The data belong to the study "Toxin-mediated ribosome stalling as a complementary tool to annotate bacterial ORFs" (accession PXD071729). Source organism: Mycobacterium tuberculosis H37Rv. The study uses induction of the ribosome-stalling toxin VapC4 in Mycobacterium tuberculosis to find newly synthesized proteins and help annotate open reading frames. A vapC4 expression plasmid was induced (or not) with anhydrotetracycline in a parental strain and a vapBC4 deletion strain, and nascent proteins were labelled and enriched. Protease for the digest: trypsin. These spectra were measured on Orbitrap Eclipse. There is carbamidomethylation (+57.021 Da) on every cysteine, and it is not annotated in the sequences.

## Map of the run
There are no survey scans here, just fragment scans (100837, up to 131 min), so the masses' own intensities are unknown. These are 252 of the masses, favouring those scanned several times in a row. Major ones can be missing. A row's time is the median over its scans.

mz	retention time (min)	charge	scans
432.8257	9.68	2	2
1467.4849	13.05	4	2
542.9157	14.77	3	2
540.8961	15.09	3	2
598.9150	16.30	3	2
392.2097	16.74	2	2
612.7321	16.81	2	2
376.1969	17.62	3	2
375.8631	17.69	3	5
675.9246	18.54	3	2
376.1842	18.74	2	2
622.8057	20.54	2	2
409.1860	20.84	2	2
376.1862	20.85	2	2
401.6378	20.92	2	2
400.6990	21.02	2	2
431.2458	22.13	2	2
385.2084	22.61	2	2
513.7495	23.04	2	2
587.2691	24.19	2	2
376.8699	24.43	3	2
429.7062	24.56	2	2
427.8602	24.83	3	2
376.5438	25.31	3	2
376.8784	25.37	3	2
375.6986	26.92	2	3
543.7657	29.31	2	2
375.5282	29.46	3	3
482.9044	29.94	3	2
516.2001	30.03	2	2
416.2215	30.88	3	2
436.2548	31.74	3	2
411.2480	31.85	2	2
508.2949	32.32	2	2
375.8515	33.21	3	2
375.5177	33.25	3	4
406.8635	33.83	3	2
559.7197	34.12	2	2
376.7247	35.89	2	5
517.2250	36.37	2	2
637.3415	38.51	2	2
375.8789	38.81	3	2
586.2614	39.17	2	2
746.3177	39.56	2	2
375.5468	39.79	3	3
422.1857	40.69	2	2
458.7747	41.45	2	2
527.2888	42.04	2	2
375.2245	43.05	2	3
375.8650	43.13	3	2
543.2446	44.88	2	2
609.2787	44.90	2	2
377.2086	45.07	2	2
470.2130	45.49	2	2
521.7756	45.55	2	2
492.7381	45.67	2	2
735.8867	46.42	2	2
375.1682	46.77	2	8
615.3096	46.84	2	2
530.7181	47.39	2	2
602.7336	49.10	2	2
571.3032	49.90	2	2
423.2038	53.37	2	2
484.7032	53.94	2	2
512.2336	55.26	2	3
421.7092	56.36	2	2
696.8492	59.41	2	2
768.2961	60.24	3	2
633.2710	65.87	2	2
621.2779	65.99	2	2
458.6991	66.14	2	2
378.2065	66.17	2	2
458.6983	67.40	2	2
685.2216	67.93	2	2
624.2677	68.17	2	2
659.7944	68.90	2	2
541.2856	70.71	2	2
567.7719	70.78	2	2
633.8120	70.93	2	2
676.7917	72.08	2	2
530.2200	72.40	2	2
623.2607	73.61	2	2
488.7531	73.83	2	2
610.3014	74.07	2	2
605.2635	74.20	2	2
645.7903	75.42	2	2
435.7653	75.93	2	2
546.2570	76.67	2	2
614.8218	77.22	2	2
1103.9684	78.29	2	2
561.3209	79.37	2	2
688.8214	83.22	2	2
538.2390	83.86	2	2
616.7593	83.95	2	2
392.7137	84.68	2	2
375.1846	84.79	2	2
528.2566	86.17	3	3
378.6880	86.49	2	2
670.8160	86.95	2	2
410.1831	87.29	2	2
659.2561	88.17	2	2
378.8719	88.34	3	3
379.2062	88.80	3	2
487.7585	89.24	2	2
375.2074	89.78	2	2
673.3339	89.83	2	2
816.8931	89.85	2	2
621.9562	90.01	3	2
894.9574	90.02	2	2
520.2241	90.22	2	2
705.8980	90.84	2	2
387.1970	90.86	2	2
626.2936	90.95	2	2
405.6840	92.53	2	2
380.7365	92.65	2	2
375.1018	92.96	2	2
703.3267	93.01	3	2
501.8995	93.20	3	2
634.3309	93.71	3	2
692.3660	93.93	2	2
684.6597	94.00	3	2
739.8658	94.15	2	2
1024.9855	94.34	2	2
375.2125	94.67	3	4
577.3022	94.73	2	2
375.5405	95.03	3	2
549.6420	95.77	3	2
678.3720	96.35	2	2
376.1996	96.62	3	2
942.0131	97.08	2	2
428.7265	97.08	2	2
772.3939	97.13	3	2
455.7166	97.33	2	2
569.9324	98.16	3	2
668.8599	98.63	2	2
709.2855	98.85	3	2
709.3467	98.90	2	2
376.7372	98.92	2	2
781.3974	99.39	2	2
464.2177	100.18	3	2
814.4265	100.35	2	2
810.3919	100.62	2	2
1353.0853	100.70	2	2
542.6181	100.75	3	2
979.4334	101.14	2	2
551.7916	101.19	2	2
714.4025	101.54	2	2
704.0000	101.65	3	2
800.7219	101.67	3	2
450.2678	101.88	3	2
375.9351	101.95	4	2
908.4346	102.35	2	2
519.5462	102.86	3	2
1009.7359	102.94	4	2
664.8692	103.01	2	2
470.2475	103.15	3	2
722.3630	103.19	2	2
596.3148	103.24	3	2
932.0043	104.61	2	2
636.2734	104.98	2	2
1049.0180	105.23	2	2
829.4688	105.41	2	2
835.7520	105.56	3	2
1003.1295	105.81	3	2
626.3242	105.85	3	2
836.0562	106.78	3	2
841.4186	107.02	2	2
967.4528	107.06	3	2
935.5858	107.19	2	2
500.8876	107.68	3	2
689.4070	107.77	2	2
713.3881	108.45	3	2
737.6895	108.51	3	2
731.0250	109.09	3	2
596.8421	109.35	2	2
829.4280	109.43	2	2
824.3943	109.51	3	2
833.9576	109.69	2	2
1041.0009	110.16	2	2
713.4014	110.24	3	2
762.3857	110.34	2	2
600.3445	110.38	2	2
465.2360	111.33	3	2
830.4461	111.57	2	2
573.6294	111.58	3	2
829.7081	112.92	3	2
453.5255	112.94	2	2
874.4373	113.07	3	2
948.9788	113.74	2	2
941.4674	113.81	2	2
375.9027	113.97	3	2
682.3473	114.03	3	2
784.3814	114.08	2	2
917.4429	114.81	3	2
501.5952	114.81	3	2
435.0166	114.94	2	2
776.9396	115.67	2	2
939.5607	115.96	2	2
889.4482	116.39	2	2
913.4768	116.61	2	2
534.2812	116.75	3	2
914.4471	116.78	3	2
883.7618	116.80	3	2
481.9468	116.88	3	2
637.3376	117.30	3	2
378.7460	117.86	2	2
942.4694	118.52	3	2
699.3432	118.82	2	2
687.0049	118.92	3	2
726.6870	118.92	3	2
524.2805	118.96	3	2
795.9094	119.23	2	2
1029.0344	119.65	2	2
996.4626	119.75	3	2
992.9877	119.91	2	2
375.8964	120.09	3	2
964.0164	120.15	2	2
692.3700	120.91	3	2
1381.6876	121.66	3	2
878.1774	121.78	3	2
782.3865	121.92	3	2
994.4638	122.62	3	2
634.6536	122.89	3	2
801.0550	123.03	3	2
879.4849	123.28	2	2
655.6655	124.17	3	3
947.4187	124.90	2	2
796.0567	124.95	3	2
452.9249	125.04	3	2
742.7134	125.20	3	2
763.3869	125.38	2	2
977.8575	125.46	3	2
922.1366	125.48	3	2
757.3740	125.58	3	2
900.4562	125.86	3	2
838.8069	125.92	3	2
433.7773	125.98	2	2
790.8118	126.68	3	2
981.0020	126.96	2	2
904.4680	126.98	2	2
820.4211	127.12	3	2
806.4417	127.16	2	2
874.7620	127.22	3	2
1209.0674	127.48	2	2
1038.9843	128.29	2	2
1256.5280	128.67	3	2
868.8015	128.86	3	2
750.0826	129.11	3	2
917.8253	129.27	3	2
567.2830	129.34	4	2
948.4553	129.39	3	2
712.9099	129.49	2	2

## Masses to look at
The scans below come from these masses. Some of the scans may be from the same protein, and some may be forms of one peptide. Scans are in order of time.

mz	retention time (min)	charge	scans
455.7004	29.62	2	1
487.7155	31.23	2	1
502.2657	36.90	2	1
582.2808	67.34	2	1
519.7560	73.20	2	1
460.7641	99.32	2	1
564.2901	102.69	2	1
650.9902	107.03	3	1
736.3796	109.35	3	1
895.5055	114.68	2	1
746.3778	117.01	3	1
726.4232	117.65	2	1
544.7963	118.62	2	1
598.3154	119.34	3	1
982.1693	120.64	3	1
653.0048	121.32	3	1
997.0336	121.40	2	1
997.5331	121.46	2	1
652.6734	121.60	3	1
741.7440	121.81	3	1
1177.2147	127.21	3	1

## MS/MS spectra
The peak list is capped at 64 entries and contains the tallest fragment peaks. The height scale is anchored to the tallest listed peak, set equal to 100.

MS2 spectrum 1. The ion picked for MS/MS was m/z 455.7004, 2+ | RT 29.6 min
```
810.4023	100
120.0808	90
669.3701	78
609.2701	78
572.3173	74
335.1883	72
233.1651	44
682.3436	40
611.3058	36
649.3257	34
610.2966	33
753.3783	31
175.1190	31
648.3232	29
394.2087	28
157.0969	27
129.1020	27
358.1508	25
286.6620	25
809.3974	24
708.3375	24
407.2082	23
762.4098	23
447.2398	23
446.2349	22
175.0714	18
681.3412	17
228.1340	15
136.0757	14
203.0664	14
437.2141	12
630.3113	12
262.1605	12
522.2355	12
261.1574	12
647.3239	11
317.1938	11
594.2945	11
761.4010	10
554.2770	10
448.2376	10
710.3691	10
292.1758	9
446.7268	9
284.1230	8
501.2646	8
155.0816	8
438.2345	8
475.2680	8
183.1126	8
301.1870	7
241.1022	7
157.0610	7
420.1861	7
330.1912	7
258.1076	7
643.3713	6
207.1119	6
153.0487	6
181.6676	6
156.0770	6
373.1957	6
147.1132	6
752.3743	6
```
Peak assignments: 175.1190 (y1 +R), 407.2082 (y3 +TM), 522.2355 (y4 +D), 609.2701 (y5 +S), 708.3375 (y6 +V), 203.0664 (b2 +DS), 284.1230 (b3-H2O), 175.0714 (a2)
Candidates:
1. DSVSDTMR	high, 90%

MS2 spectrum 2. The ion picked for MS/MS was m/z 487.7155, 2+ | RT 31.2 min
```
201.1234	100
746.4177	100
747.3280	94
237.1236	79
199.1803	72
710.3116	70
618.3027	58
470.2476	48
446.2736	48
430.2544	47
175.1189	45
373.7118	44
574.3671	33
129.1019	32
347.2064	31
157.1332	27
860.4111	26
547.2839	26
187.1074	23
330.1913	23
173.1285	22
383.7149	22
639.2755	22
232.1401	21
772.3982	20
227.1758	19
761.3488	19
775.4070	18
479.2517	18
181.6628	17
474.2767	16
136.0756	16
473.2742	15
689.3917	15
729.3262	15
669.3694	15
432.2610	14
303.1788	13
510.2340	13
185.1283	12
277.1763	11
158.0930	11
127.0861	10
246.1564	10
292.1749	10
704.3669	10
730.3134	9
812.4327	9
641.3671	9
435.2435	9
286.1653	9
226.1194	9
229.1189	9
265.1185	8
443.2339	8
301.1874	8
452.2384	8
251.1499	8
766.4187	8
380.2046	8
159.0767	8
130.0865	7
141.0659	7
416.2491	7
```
Peak assignments: 175.1189 (y1 +R), 232.1401 (y2 +G), 510.2340 (y4 +YD), 639.2755 (y5 +E), 710.3116 (y6 +A), 265.1185 (b2 +TY), 158.0930 (y1-NH3), 237.1236 (a2), 136.0756 (immonium Y)
Candidates:
1. TYAEYDGR	very high, 99%
Looks chimeric with: DLGDKVTAR [z=2] - 229.1189 (b2), 246.1564 (y2), 347.2064 (y3), 446.2736 (y4), 574.3671 (y5), 689.3917 (y6), 746.4177 (y7)

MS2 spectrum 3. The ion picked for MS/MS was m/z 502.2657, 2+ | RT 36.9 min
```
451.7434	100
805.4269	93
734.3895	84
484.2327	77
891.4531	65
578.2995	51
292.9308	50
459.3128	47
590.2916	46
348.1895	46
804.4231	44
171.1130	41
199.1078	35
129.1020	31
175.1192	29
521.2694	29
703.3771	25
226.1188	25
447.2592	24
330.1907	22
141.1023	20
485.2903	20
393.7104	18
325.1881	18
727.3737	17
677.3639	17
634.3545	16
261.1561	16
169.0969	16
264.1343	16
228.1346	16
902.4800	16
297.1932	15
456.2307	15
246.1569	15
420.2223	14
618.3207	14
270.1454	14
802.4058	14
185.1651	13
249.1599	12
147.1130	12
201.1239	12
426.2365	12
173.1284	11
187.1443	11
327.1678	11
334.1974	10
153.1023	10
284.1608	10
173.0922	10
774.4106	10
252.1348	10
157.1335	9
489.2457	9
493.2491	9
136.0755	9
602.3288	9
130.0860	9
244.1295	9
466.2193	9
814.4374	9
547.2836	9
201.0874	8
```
Peak assignments: 147.1130 (y1 +K), 261.1561 (y2 +N), 348.1895 (y3 +S), 447.2592 (y4 +V), 578.2995 (y5 +M), 677.3639 (y6 +V), 734.3895 (y7 +G), 805.4269 (y8 +A), 902.4800 (y9 +P), 451.7434 (y9^2+), 199.1078 (b2 +TP), 270.1454 (b3 +A), 327.1678 (b4 +G), 426.2365 (b5 +V), 129.1020 (y1-H2O), 130.0860 (y1-NH3), 244.1295 (y2-NH3), 252.1348 (b3-H2O), 171.1130 (a2), 226.1188 (internal PAG), 228.1346 (internal AGV), 325.1881 (internal PAGV), 456.2307 (internal PAGVM)
Candidates:
1. TPAGVMVSNK	very high, 99%
Looks chimeric with: ISTLTNEAR [z=2] - 175.1192 (y1), 201.1239 (b2), 246.1569 (y2), 489.2457 (y4), 590.2916 (y5), 703.3771 (y6), 804.4231 (y7), 891.4531 (y8)

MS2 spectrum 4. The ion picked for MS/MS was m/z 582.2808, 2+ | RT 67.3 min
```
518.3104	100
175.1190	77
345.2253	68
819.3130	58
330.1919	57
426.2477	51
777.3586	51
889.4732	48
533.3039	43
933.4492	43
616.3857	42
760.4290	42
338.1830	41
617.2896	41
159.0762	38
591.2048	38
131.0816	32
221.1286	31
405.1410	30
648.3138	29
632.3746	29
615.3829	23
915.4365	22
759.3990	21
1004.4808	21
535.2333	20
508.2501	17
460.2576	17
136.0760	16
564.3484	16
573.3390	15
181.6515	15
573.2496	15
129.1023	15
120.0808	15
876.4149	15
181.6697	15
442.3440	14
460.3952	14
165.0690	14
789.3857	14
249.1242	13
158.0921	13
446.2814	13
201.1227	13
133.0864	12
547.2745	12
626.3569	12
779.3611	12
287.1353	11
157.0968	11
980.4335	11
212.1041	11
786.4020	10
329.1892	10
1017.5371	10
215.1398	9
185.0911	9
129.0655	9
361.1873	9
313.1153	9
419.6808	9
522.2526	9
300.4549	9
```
Peak assignments: 175.1190 (y1 +R), 329.1892 (y3 +PG), 426.2477 (y4 +P), 626.3569 (y6 +TV), 786.4020 (y7 +C), 915.4365 (y8 +E), 249.1242 (b2 +TF), 158.0921 (y1-NH3), 221.1286 (a2), 120.0808 (immonium F)
Candidates:
1. TFECTVPPGR	high, 90%
Looks chimeric with: SAAGVELCAER [z=2] - 159.0762 (b2), 287.1353 (b4), 535.2333 (y4), 648.3138 (y5), 777.3586 (y6), 933.4492 (y8), 1004.4808 (y9)

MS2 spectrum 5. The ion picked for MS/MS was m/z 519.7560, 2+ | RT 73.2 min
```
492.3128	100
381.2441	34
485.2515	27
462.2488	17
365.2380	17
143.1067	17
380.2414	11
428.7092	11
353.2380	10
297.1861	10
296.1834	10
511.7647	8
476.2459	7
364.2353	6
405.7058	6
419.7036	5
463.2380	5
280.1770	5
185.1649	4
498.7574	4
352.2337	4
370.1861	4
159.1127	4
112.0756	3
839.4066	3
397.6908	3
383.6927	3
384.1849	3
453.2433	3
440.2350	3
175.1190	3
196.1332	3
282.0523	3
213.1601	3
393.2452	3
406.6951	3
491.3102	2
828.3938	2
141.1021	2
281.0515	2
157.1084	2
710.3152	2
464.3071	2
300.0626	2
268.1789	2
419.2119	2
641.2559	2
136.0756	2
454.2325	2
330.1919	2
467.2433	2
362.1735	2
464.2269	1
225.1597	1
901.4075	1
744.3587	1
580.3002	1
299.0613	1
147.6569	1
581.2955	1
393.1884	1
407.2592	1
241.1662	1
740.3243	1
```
Peak assignments: 175.1190 (y1 +R), 580.3002 (y4 +ELY), 839.4066 (y6 +CV), 157.1084 (y1-H2O), 136.0756 (immonium Y)
Candidates:
1. AQCVELYR	high, 90%

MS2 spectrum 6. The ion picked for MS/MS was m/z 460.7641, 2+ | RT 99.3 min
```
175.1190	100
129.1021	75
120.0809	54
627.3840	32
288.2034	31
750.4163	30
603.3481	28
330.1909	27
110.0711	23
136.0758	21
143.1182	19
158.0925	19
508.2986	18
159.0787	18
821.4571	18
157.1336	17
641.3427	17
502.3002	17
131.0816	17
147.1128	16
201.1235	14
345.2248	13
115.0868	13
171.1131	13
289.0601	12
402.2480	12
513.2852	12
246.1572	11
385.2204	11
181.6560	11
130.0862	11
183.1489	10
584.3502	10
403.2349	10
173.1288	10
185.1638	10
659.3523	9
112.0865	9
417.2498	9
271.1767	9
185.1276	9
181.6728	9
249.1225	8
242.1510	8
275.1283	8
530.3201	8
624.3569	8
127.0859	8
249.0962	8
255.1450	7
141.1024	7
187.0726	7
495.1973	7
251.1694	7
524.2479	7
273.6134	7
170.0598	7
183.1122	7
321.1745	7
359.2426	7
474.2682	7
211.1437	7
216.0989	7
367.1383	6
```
Peak assignments: 175.1190 (y1 +R), 403.2349 (y3 +LD), 502.3002 (y4 +V), 603.3481 (y5 +T), 750.4163 (y6 +F), 821.4571 (y7 +A), 171.1131 (b2 +VA), 158.0925 (y1-NH3), 385.2204 (y3-H2O), 143.1182 (a2), 112.0865 (immonium R-NH3), 120.0809 (immonium F)
Candidates:
1. VAFTVLDR	very high, 98%

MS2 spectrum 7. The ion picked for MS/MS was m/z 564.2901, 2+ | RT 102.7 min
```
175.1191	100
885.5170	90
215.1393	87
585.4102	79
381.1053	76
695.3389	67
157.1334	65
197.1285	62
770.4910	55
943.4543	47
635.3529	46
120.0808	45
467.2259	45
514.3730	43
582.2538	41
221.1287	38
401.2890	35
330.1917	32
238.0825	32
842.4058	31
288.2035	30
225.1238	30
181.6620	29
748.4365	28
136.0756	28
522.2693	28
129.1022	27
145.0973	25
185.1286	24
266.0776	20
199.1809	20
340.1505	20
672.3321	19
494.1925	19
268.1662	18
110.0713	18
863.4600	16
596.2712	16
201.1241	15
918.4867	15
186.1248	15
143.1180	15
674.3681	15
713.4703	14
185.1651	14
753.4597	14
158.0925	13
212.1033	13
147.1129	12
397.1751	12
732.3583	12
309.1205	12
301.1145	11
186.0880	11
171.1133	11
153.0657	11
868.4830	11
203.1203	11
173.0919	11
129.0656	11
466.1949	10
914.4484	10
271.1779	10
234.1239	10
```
Peak assignments: 175.1191 (y1 +R), 467.2259 (y3 +YE), 582.2538 (y4 +D), 695.3389 (y5 +I), 842.4058 (y6 +F), 943.4543 (y7 +T), 185.1286 (b2 +AL), 158.0925 (y1-NH3), 268.1662 (b3-H2O), 157.1334 (a2), 120.0808 (immonium F), 136.0756 (immonium Y)
Candidates:
1. ALTFIDYER	very high, 99%
Looks chimeric with: ELDGQALLLR [z=2] - 288.2035 (y2), 401.2890 (y3), 514.3730 (y4), 585.4102 (y5), 713.4703 (y6), 770.4910 (y7), 885.5170 (y8)

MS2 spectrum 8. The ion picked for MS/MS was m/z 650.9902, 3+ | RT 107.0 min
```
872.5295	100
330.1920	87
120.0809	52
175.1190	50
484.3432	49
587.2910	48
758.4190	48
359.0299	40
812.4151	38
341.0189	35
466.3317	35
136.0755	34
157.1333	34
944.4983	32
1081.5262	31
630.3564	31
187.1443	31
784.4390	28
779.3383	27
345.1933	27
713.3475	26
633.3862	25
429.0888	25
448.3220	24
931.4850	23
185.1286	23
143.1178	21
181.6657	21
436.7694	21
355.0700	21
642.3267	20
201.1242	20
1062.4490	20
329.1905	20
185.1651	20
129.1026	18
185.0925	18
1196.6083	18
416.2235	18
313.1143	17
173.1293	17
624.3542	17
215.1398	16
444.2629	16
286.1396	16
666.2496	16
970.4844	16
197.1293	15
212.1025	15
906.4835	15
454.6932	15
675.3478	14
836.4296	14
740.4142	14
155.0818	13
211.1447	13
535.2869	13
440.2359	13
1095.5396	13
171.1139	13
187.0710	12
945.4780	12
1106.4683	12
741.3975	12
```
Peak assignments: 175.1190 (y1 +R), 329.1905 (y3 +PG), 416.2235 (y4 +S), 630.3564 (y6 +TI), 758.4190 (y7 +Q), 666.2496 (b6), 779.3383 (b7 +I), 454.6932 (b8^2+ +E), 740.4142 (y7-H2O), 741.3975 (y7-NH3), 1062.4490 (b10-H2O)
Candidates:
1. NHSPDDIEATIQTISPGR	high, 90%

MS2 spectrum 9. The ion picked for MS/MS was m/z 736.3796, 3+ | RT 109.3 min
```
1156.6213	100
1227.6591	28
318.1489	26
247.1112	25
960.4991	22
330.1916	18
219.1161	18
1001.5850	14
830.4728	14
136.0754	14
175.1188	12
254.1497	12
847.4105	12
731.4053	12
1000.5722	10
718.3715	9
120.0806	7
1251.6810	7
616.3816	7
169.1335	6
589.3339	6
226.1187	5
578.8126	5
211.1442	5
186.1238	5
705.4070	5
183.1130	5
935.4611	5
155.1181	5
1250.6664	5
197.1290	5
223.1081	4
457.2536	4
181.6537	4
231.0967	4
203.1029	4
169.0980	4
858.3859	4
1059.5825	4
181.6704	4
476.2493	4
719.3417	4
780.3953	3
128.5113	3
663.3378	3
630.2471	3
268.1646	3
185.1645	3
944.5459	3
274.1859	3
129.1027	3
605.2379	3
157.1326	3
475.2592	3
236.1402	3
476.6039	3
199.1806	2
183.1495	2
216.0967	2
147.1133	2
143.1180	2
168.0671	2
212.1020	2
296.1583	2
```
Peak assignments: 175.1188 (y1 +R), 274.1859 (y2 +V), 616.3816 (y5 +TQL), 731.4053 (y6 +D), 830.4728 (y7 +V), 1000.5722 (y9 +GI), 1250.6664 (y11 +SY), 231.0967 (b2 +TE), 858.3859 (b9), 630.2471 (b7-H2O), 203.1029 (a2), 136.0754 (immonium Y)
Candidates:
1. TESDGGTPLVSYGIVDTQLVR	high, 90%

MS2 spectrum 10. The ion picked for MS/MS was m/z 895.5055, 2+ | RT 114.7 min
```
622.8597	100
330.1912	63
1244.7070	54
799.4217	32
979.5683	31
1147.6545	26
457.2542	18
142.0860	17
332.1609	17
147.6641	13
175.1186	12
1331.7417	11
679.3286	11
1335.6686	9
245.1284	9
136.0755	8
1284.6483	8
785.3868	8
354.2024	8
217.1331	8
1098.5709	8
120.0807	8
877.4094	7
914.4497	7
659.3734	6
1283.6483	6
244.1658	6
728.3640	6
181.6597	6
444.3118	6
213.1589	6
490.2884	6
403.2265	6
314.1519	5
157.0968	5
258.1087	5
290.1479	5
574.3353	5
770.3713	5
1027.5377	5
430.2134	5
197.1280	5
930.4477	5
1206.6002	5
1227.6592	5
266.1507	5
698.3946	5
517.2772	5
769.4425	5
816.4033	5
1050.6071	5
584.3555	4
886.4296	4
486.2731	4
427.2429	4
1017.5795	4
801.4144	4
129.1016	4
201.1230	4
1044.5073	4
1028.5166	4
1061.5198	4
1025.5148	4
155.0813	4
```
Peak assignments: 175.1186 (y1 +R), 584.3555 (y6), 698.3946 (y7 +N), 769.4425 (y8 +A), 979.5683 (y10 +PI), 490.2884 (y10^2+), 1050.6071 (y11 +A), 1147.6545 (y12 +P), 574.3353 (y12^2+), 1244.7070 (y13 +P), 622.8597 (y13^2+), 1331.7417 (y14 +S), 197.1280 (b2-H2O), 266.1507 (internal PPA), 314.1519 (internal PFS-H2O), 332.1609 (internal PFS), 120.0807 (immonium F)
Candidates:
1. LTPFSPPAPIANPGALAR	very high, 99%
Looks chimeric with: YGPGMGQALDPNYHLR [z=2] - 799.4217 (y6), 914.4497 (y7), 1027.5377 (y8), 1098.5709 (y9), 1283.6483 (y11)

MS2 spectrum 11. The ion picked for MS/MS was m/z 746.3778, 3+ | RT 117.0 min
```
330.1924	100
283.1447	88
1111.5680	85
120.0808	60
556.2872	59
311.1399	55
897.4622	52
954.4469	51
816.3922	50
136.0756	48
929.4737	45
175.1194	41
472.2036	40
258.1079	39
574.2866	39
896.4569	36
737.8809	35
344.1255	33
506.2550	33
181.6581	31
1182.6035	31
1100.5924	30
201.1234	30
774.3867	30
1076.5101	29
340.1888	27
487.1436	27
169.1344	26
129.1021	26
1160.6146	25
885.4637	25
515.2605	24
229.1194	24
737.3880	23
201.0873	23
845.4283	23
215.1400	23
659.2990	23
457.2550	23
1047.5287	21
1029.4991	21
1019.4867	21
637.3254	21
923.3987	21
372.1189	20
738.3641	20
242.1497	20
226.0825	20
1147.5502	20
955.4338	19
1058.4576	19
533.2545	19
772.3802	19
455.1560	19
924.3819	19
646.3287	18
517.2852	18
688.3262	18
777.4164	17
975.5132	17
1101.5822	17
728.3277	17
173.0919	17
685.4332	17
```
Peak assignments: 574.2866 (y6), 688.3262 (y7 +N), 816.3922 (y9 +AG), 929.4737 (y10 +L), 1076.5101 (y11 +M(ox)), 533.2545 (b4), 646.3287 (b5 +L), 774.3867 (b6 +Q), 845.4283 (b7 +A), 1047.5287 (b9 +TT), 1160.6146 (b10 +L), 129.1021 (y1-H2O), 728.3277 (y8-NH3), 1029.4991 (b9-H2O), 515.2605 (b9-H2O^2+), 737.3880 (b13-H2O^2+), 737.8809 (b13-NH3^2+), 242.1497 (internal LAG), 120.0808 (immonium F)
Candidates:
1. RFNDLQATTLM(ox)LAGNPADSGK isolated at M+1	very high, 99%

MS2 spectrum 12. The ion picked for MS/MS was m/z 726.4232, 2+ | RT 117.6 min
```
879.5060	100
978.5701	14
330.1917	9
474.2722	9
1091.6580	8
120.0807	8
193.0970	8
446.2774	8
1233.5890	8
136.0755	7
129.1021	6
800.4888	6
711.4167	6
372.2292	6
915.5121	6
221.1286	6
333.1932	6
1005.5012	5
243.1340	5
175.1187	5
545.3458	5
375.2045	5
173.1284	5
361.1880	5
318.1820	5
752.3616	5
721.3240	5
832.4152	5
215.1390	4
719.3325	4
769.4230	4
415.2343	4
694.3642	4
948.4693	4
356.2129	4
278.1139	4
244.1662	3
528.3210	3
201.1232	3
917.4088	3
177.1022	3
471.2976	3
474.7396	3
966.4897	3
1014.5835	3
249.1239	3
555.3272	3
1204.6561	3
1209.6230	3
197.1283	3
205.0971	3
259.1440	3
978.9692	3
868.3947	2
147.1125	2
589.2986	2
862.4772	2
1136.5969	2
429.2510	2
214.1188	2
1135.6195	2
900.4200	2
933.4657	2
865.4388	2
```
Peak assignments: 175.1187 (y1 +R), 711.4167 (y7), 356.2129 (y7^2+), 879.5060 (y9 +PA), 978.5701 (y10 +V), 1091.6580 (y11 +L), 214.1188 (b3 +GVG), 361.1880 (b4 +F), 474.2722 (b5 +L), 862.4772 (y9-NH3), 555.3272 (b6-H2O), 129.1021 (a2), 333.1932 (a4), 446.2774 (a5), 177.1022 (internal GF-CO), 197.1283 (internal VP), 205.0971 (internal GF), 318.1820 (internal GFL), 120.0807 (immonium F)
Candidates:
1. GVGFLVPAPGATPIR	high, 90%

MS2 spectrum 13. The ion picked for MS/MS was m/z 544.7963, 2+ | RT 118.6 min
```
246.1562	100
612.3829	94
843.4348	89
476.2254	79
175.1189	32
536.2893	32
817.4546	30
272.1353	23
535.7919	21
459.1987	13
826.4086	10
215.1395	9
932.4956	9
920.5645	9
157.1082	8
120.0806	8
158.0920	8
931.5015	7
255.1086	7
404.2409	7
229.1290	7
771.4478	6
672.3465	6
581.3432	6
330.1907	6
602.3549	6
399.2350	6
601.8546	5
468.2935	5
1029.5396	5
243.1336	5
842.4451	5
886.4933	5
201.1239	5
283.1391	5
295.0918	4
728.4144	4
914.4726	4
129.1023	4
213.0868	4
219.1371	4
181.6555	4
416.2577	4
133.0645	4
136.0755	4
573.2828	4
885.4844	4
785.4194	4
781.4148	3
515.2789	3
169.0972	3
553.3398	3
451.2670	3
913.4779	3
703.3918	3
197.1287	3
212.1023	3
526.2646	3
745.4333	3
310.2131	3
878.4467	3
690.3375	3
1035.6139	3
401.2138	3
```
Peak assignments: 175.1189 (y1 +R), 246.1562 (y2 +A), 817.4546 (y7), 272.1353 (b2 +RD), 581.3432 (b5 +PLV), 728.4144 (b6 +F), 843.4348 (b7 +D), 914.4726 (b8 +A), 157.1082 (y1-H2O), 158.0920 (y1-NH3), 229.1290 (y2-NH3), 255.1086 (b2-NH3), 826.4086 (b7-NH3), 535.7919 (p-H2O^2+), 213.0868 (internal DP), 310.2131 (internal PLV), 120.0806 (immonium F)
Candidates:
1. RDPLVFDAR	very high, 99%

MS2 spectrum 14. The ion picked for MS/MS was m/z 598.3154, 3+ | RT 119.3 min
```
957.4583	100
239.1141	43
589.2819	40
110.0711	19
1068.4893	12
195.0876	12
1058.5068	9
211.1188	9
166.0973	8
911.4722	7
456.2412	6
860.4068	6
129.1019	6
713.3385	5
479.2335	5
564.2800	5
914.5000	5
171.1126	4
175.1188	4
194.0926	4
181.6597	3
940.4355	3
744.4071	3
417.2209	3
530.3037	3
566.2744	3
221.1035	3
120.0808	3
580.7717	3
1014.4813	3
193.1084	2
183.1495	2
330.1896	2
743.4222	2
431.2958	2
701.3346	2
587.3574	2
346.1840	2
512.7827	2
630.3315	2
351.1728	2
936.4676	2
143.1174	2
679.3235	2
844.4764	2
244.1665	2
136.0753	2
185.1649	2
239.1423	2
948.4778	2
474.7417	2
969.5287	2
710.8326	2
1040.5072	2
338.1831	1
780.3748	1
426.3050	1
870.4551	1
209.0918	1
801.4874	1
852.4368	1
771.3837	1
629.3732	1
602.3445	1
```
Peak assignments: 175.1188 (y1 +R), 346.1840 (y3 +GN), 417.2209 (y4 +A), 530.3037 (y5 +L), 629.3732 (y6 +V), 744.4071 (y7 +D), 914.5000 (y9 +GL), 679.3235 (b6), 780.3748 (b7 +T), 936.4676 (b9 +VG), 239.1141 (a2), 110.0711 (immonium H)
Candidates:
1. EHLGQNTVGLDVLAGNR	very high, 99%

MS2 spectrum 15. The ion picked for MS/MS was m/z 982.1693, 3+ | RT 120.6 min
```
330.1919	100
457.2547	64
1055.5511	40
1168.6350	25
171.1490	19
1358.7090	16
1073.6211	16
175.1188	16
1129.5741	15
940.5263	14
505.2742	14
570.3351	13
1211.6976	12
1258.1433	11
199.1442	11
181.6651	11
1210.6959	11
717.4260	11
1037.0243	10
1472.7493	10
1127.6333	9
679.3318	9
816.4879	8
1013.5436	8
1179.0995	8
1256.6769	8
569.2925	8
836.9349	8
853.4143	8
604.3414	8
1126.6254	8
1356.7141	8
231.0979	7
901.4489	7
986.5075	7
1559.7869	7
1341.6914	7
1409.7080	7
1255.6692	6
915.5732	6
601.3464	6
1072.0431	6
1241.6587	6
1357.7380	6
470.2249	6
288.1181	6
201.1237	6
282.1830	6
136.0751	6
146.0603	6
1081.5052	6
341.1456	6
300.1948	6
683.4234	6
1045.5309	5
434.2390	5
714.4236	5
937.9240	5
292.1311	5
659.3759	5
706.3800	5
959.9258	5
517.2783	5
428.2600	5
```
Peak assignments: 175.1188 (y1 +R), 434.2390 (y4 +ATS), 505.2742 (y5 +A), 604.3414 (y6 +V), 717.4260 (y7 +L), 816.4879 (y8 +V), 915.5732 (y9 +V), 1073.6211 (y11 +SA), 1210.6959 (y12 +H), 836.9349 (y16^2+), 901.4489 (y17^2+ +E), 986.5075 (y19^2+ +AV), 1037.0243 (y20^2+ +T), 1129.5741 (y22^2+ +NA), 1179.0995 (y23^2+ +V), 1258.1433 (y25^2+ +GT), 199.1442 (b2 +VV), 300.1948 (b3 +T), 1358.7090 (b14), 1341.6914 (b27^2+), 282.1830 (b3-H2O), 569.2925 (b6-H2O), 171.1490 (a2), 1211.6976 (y12 isotope)
Candidates:
1. VVTEGTVNATAVESMN(deam)EHSAVVLVAATSR isolated at M+1	moderate, 80%
2. VVTEGTVN(deam)ATAVESMNEHSAVVLVAATSR isolated at M+1	very low, 5%

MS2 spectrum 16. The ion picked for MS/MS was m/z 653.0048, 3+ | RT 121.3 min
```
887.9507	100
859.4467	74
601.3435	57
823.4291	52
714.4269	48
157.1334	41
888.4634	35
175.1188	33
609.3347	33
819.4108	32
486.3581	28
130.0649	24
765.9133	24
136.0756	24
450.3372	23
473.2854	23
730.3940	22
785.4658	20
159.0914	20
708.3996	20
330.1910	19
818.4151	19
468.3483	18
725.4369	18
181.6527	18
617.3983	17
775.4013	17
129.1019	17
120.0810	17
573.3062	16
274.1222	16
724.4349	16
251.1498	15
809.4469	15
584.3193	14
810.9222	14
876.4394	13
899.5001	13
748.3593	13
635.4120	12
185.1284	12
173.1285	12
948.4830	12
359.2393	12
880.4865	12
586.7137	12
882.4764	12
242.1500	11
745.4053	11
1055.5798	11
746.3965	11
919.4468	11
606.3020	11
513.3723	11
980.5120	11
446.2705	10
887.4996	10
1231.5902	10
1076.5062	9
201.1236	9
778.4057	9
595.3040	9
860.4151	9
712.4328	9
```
Peak assignments: 175.1188 (y1 +R), 446.2705 (y4 +VAT), 609.3347 (y5 +Y), 708.3996 (y6 +V), 809.4469 (y7 +T), 880.4865 (y8 +A), 606.3020 (y11^2+ +MAE), 185.1284 (b2 +AI), 745.4053 (b7), 876.4394 (b8 +M), 1076.5062 (b10 +AE), 1231.5902 (b12-NH3), 157.1334 (a2), 136.0756 (immonium Y)
Candidates:
1. AIRPSYGMAEATVYVATR isolated at M+1	very high, 98%

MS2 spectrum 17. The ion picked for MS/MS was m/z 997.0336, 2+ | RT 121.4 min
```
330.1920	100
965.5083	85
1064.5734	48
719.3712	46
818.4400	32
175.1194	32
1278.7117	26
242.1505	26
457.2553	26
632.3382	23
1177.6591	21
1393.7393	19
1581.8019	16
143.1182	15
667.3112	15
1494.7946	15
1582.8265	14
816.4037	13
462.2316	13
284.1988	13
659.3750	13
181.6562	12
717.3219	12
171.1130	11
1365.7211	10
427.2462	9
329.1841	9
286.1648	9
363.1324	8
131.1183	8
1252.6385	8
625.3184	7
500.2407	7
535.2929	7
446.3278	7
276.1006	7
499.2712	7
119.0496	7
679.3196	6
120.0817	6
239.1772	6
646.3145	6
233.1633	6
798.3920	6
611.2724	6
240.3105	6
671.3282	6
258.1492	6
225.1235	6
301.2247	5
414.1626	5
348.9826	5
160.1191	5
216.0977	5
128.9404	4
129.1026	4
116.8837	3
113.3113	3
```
Peak assignments: 175.1194 (y1 +R), 462.2316 (y4 +TAD), 632.3382 (y6 +GI), 719.3712 (y7 +S), 818.4400 (y8 +V), 965.5083 (y9 +F), 1064.5734 (y10 +V), 1177.6591 (y11 +L), 1278.7117 (y12 +T), 1393.7393 (y13 +D), 1494.7946 (y14 +T), 1581.8019 (y15 +S), 171.1130 (b2 +AV), 284.1988 (b3 +L), 816.4037 (b8), 798.3920 (b8-H2O), 143.1182 (a2), 216.0977 (internal QS), 242.1505 (internal LQ), 329.1841 (internal LQS), 120.0817 (immonium F)
Candidates:
1. AVLQSTDTLVFVSGITADR	very high, 99%

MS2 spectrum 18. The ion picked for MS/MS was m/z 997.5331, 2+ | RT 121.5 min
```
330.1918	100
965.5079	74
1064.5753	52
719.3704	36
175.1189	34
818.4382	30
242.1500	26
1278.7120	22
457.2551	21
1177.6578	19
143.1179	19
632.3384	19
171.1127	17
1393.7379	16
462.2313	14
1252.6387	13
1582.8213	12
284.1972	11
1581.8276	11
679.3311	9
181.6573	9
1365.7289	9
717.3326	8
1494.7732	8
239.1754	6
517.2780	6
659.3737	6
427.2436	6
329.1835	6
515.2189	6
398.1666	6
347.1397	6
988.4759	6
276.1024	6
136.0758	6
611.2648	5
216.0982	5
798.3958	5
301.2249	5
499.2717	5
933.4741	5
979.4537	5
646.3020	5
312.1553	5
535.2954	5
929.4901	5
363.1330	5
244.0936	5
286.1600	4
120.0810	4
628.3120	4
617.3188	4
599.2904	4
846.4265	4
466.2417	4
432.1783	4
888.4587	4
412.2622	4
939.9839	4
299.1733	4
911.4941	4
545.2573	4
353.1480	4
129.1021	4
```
Peak assignments: 175.1189 (y1 +R), 462.2313 (y4 +TAD), 632.3384 (y6 +GI), 719.3704 (y7 +S), 818.4382 (y8 +V), 965.5079 (y9 +F), 1064.5753 (y10 +V), 1177.6578 (y11 +L), 1278.7120 (y12 +T), 1393.7379 (y13 +D), 1494.7732 (y14 +T), 1581.8276 (y15 +S), 171.1127 (b2 +AV), 284.1972 (b3 +L), 412.2622 (b4 +Q), 929.4901 (b9), 846.4265 (y16-H2O^2+), 798.3958 (b8-H2O), 911.4941 (b9-H2O), 143.1179 (a2), 216.0982 (internal QS), 242.1500 (internal LQ), 329.1835 (internal LQS), 120.0810 (immonium F), 1582.8213 (y15 isotope)
Candidates:
1. AVLQSTDTLVFVSGITADR isolated at M+1	very high, 99%

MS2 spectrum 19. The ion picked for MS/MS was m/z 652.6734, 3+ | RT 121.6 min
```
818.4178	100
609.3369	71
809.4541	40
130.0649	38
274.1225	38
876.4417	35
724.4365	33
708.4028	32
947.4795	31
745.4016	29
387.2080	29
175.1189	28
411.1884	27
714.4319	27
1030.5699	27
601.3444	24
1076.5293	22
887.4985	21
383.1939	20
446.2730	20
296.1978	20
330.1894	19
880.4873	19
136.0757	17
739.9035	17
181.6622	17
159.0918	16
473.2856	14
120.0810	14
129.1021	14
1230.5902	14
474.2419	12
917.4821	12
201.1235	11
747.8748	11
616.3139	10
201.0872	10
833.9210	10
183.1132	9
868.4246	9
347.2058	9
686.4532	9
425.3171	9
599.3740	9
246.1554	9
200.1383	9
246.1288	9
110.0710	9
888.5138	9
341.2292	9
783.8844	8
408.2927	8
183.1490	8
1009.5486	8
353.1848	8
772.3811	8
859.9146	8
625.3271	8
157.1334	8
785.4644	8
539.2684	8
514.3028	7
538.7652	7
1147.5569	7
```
Peak assignments: 175.1189 (y1 +R), 347.2058 (y3 +AT), 446.2730 (y4 +V), 609.3369 (y5 +Y), 708.4028 (y6 +V), 809.4541 (y7 +T), 880.4873 (y8 +A), 539.2684 (y15^3+), 341.2292 (b3 +AIR), 745.4016 (b7), 876.4417 (b8 +M), 947.4795 (b9 +A), 474.2419 (b9^2+), 1076.5293 (b10 +E), 538.7652 (b10^2+), 1147.5569 (b11 +A), 1230.5902 (b12-H2O), 157.1334 (a2), 136.0757 (immonium Y)
Candidates:
1. AIRPSYGMAEATVYVATR	very high, 99%

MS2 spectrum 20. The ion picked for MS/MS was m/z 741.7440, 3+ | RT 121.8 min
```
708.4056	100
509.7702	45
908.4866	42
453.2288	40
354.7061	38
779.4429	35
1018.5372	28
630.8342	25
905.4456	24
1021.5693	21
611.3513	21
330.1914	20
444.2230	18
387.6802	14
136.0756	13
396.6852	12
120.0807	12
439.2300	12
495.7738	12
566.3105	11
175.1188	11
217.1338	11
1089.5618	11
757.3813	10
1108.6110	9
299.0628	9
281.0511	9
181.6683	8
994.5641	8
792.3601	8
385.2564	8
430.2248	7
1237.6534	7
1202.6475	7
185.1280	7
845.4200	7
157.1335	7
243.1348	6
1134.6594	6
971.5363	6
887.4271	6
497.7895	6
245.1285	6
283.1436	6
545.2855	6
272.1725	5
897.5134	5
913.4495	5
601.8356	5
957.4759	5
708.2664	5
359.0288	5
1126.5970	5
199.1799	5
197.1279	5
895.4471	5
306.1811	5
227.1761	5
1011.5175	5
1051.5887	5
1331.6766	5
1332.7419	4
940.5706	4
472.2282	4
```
Peak assignments: 175.1188 (y1 +R), 272.1725 (y2 +P), 385.2564 (y3 +L), 611.3513 (y5 +PE), 306.1811 (y5^2+), 708.4056 (y6 +P), 354.7061 (y6^2+), 779.4429 (y7 +A), 908.4866 (y8 +E), 1021.5693 (y9 +I), 1134.6594 (y10 +I), 971.5363 (y18^2+), 185.1280 (b2 +LA), 1089.5618 (b11), 545.2855 (b11^2+), 1202.6475 (b12 +I), 601.8356 (b12^2+), 157.1335 (a2), 199.1799 (internal II-CO), 227.1761 (internal II), 243.1348 (internal IE)
Candidates:
1. LAPPSSHQGTIIIEAPPELPR	very high, 99%

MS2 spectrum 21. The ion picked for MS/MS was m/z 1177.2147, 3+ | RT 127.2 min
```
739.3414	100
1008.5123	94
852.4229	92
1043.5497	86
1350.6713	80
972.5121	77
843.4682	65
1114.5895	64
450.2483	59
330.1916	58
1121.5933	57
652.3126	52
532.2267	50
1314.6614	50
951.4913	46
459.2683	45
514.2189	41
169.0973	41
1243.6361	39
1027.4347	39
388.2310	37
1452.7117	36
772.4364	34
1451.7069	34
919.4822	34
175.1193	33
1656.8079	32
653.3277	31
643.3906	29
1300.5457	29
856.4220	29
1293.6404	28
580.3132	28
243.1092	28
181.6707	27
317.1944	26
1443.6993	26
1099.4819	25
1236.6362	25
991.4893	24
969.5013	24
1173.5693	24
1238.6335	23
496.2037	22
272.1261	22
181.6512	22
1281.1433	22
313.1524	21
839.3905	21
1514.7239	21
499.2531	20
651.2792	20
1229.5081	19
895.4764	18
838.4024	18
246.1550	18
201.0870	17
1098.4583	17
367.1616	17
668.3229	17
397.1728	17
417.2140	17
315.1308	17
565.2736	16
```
Peak assignments: 175.1193 (y1 +R), 246.1550 (y2 +A), 317.1944 (y3 +A), 388.2310 (y4 +A), 459.2683 (y5 +A), 643.3906 (y7 +AL), 772.4364 (y8 +E), 843.4682 (y9 +A), 972.5121 (y10 +E), 1043.5497 (y11 +A), 1114.5895 (y12 +A), 1243.6361 (y13 +E), 1314.6614 (y14 +A), 1443.6993 (y15 +E), 201.0870 (b2 +AE), 532.2267 (b5 +TTE), 514.2189 (b5-H2O), 272.1261 (internal AAE), 315.1308 (internal QAD), 397.1728 (internal PPSD)
Candidates:
1. AETTEPPSDAGTSQADAMALAAEAEAAEAEALAAAAR	high, 90%
Looks chimeric with: GNAINTVGELPAVGSPAPAFTLTGGDLGVISSDQFR [z=3] - 243.1092 (b3), 450.2483 (y3), 565.2736 (y4), 739.3414 (y6), 852.4229 (y7), 856.4220 (b9), 951.4913 (y8), 969.5013 (b10), 1008.5123 (y9), 1121.5933 (y10), 1293.6404 (y12), 1350.6713 (y13), 1451.7069 (y14)

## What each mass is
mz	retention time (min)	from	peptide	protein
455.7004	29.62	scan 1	DSVSDTMR	Probable conserved membrane protein (O05456)
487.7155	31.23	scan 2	TYAEYDGR	Rv1288
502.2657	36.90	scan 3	TPAGVMVSNK	fadD25
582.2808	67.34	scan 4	TFECTVPPGR	Conserved protein (I6YAZ1)
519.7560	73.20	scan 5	AQCVELYR	fadD25
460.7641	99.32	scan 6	VAFTVLDR	eccC3
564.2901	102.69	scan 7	ALTFIDYER	fadD25
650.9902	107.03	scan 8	NHSPDDIEATIQTISPGR	fadD25
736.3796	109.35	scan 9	TESDGGTPLVSYGIVDTQLVR	fadD25
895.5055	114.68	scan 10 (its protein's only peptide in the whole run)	LTPFSPPAPIANPGALAR	PPE17 (rests on one peptide)
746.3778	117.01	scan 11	RFNDLQATTLM(ox)LAGNPADSGK isolated at M+1	eccC3
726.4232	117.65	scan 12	GVGFLVPAPGATPIR	eccC3
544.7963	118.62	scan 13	RDPLVFDAR	eccC3
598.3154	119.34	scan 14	EHLGQNTVGLDVLAGNR	Probable conserved membrane protein (O05456)
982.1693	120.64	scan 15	VVTEGTVNATAVESMN(deam)EHSAVVLVAATSR isolated at M+1 (uncertain)	Rv1363c
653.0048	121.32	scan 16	AIRPSYGMAEATVYVATR isolated at M+1	fadD25
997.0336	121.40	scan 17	AVLQSTDTLVFVSGITADR	Probable conserved membrane protein (O05456)
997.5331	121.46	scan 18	AVLQSTDTLVFVSGITADR isolated at M+1	Probable conserved membrane protein (O05456)
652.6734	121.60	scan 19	AIRPSYGMAEATVYVATR	fadD25
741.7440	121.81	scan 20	LAPPSSHQGTIIIEAPPELPR	eccC3
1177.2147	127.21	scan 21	AETTEPPSDAGTSQADAMALAAEAEAAEAEALAAAAR	Rv1363c

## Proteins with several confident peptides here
- Scans 1, 14, 17 and 18: 3 peptides of Probable conserved membrane protein (Rv3888c, O05456). These scans cover residues 29-36, 163-179 and 221-239 of its 341 residues.
- Scans 3, 5, 7, 8, 9, 16 and 19: 6 peptides of Putative fatty-acid--CoA ligase fadD25 (fadD25, P9WQ45). These scans cover residues 24-32, 181-190, 328-345, 369-389, 475-492 and 567-574 of its 583 residues.
- Scans 6, 11, 12, 13 and 20: 5 peptides of ESX-3 secretion system protein EccC3 (eccC3, P9WNA9). These scans cover residues 12-32, 681-695, 811-819, 1133-1140 and 1261-1281 of its 1330 residues.
- Scans 15 and 21: 2 peptides of Uncharacterized protein Rv1363c (Rv1363c, P9WLZ9). These scans cover residues 2-38 and 197-225 of its 261 residues.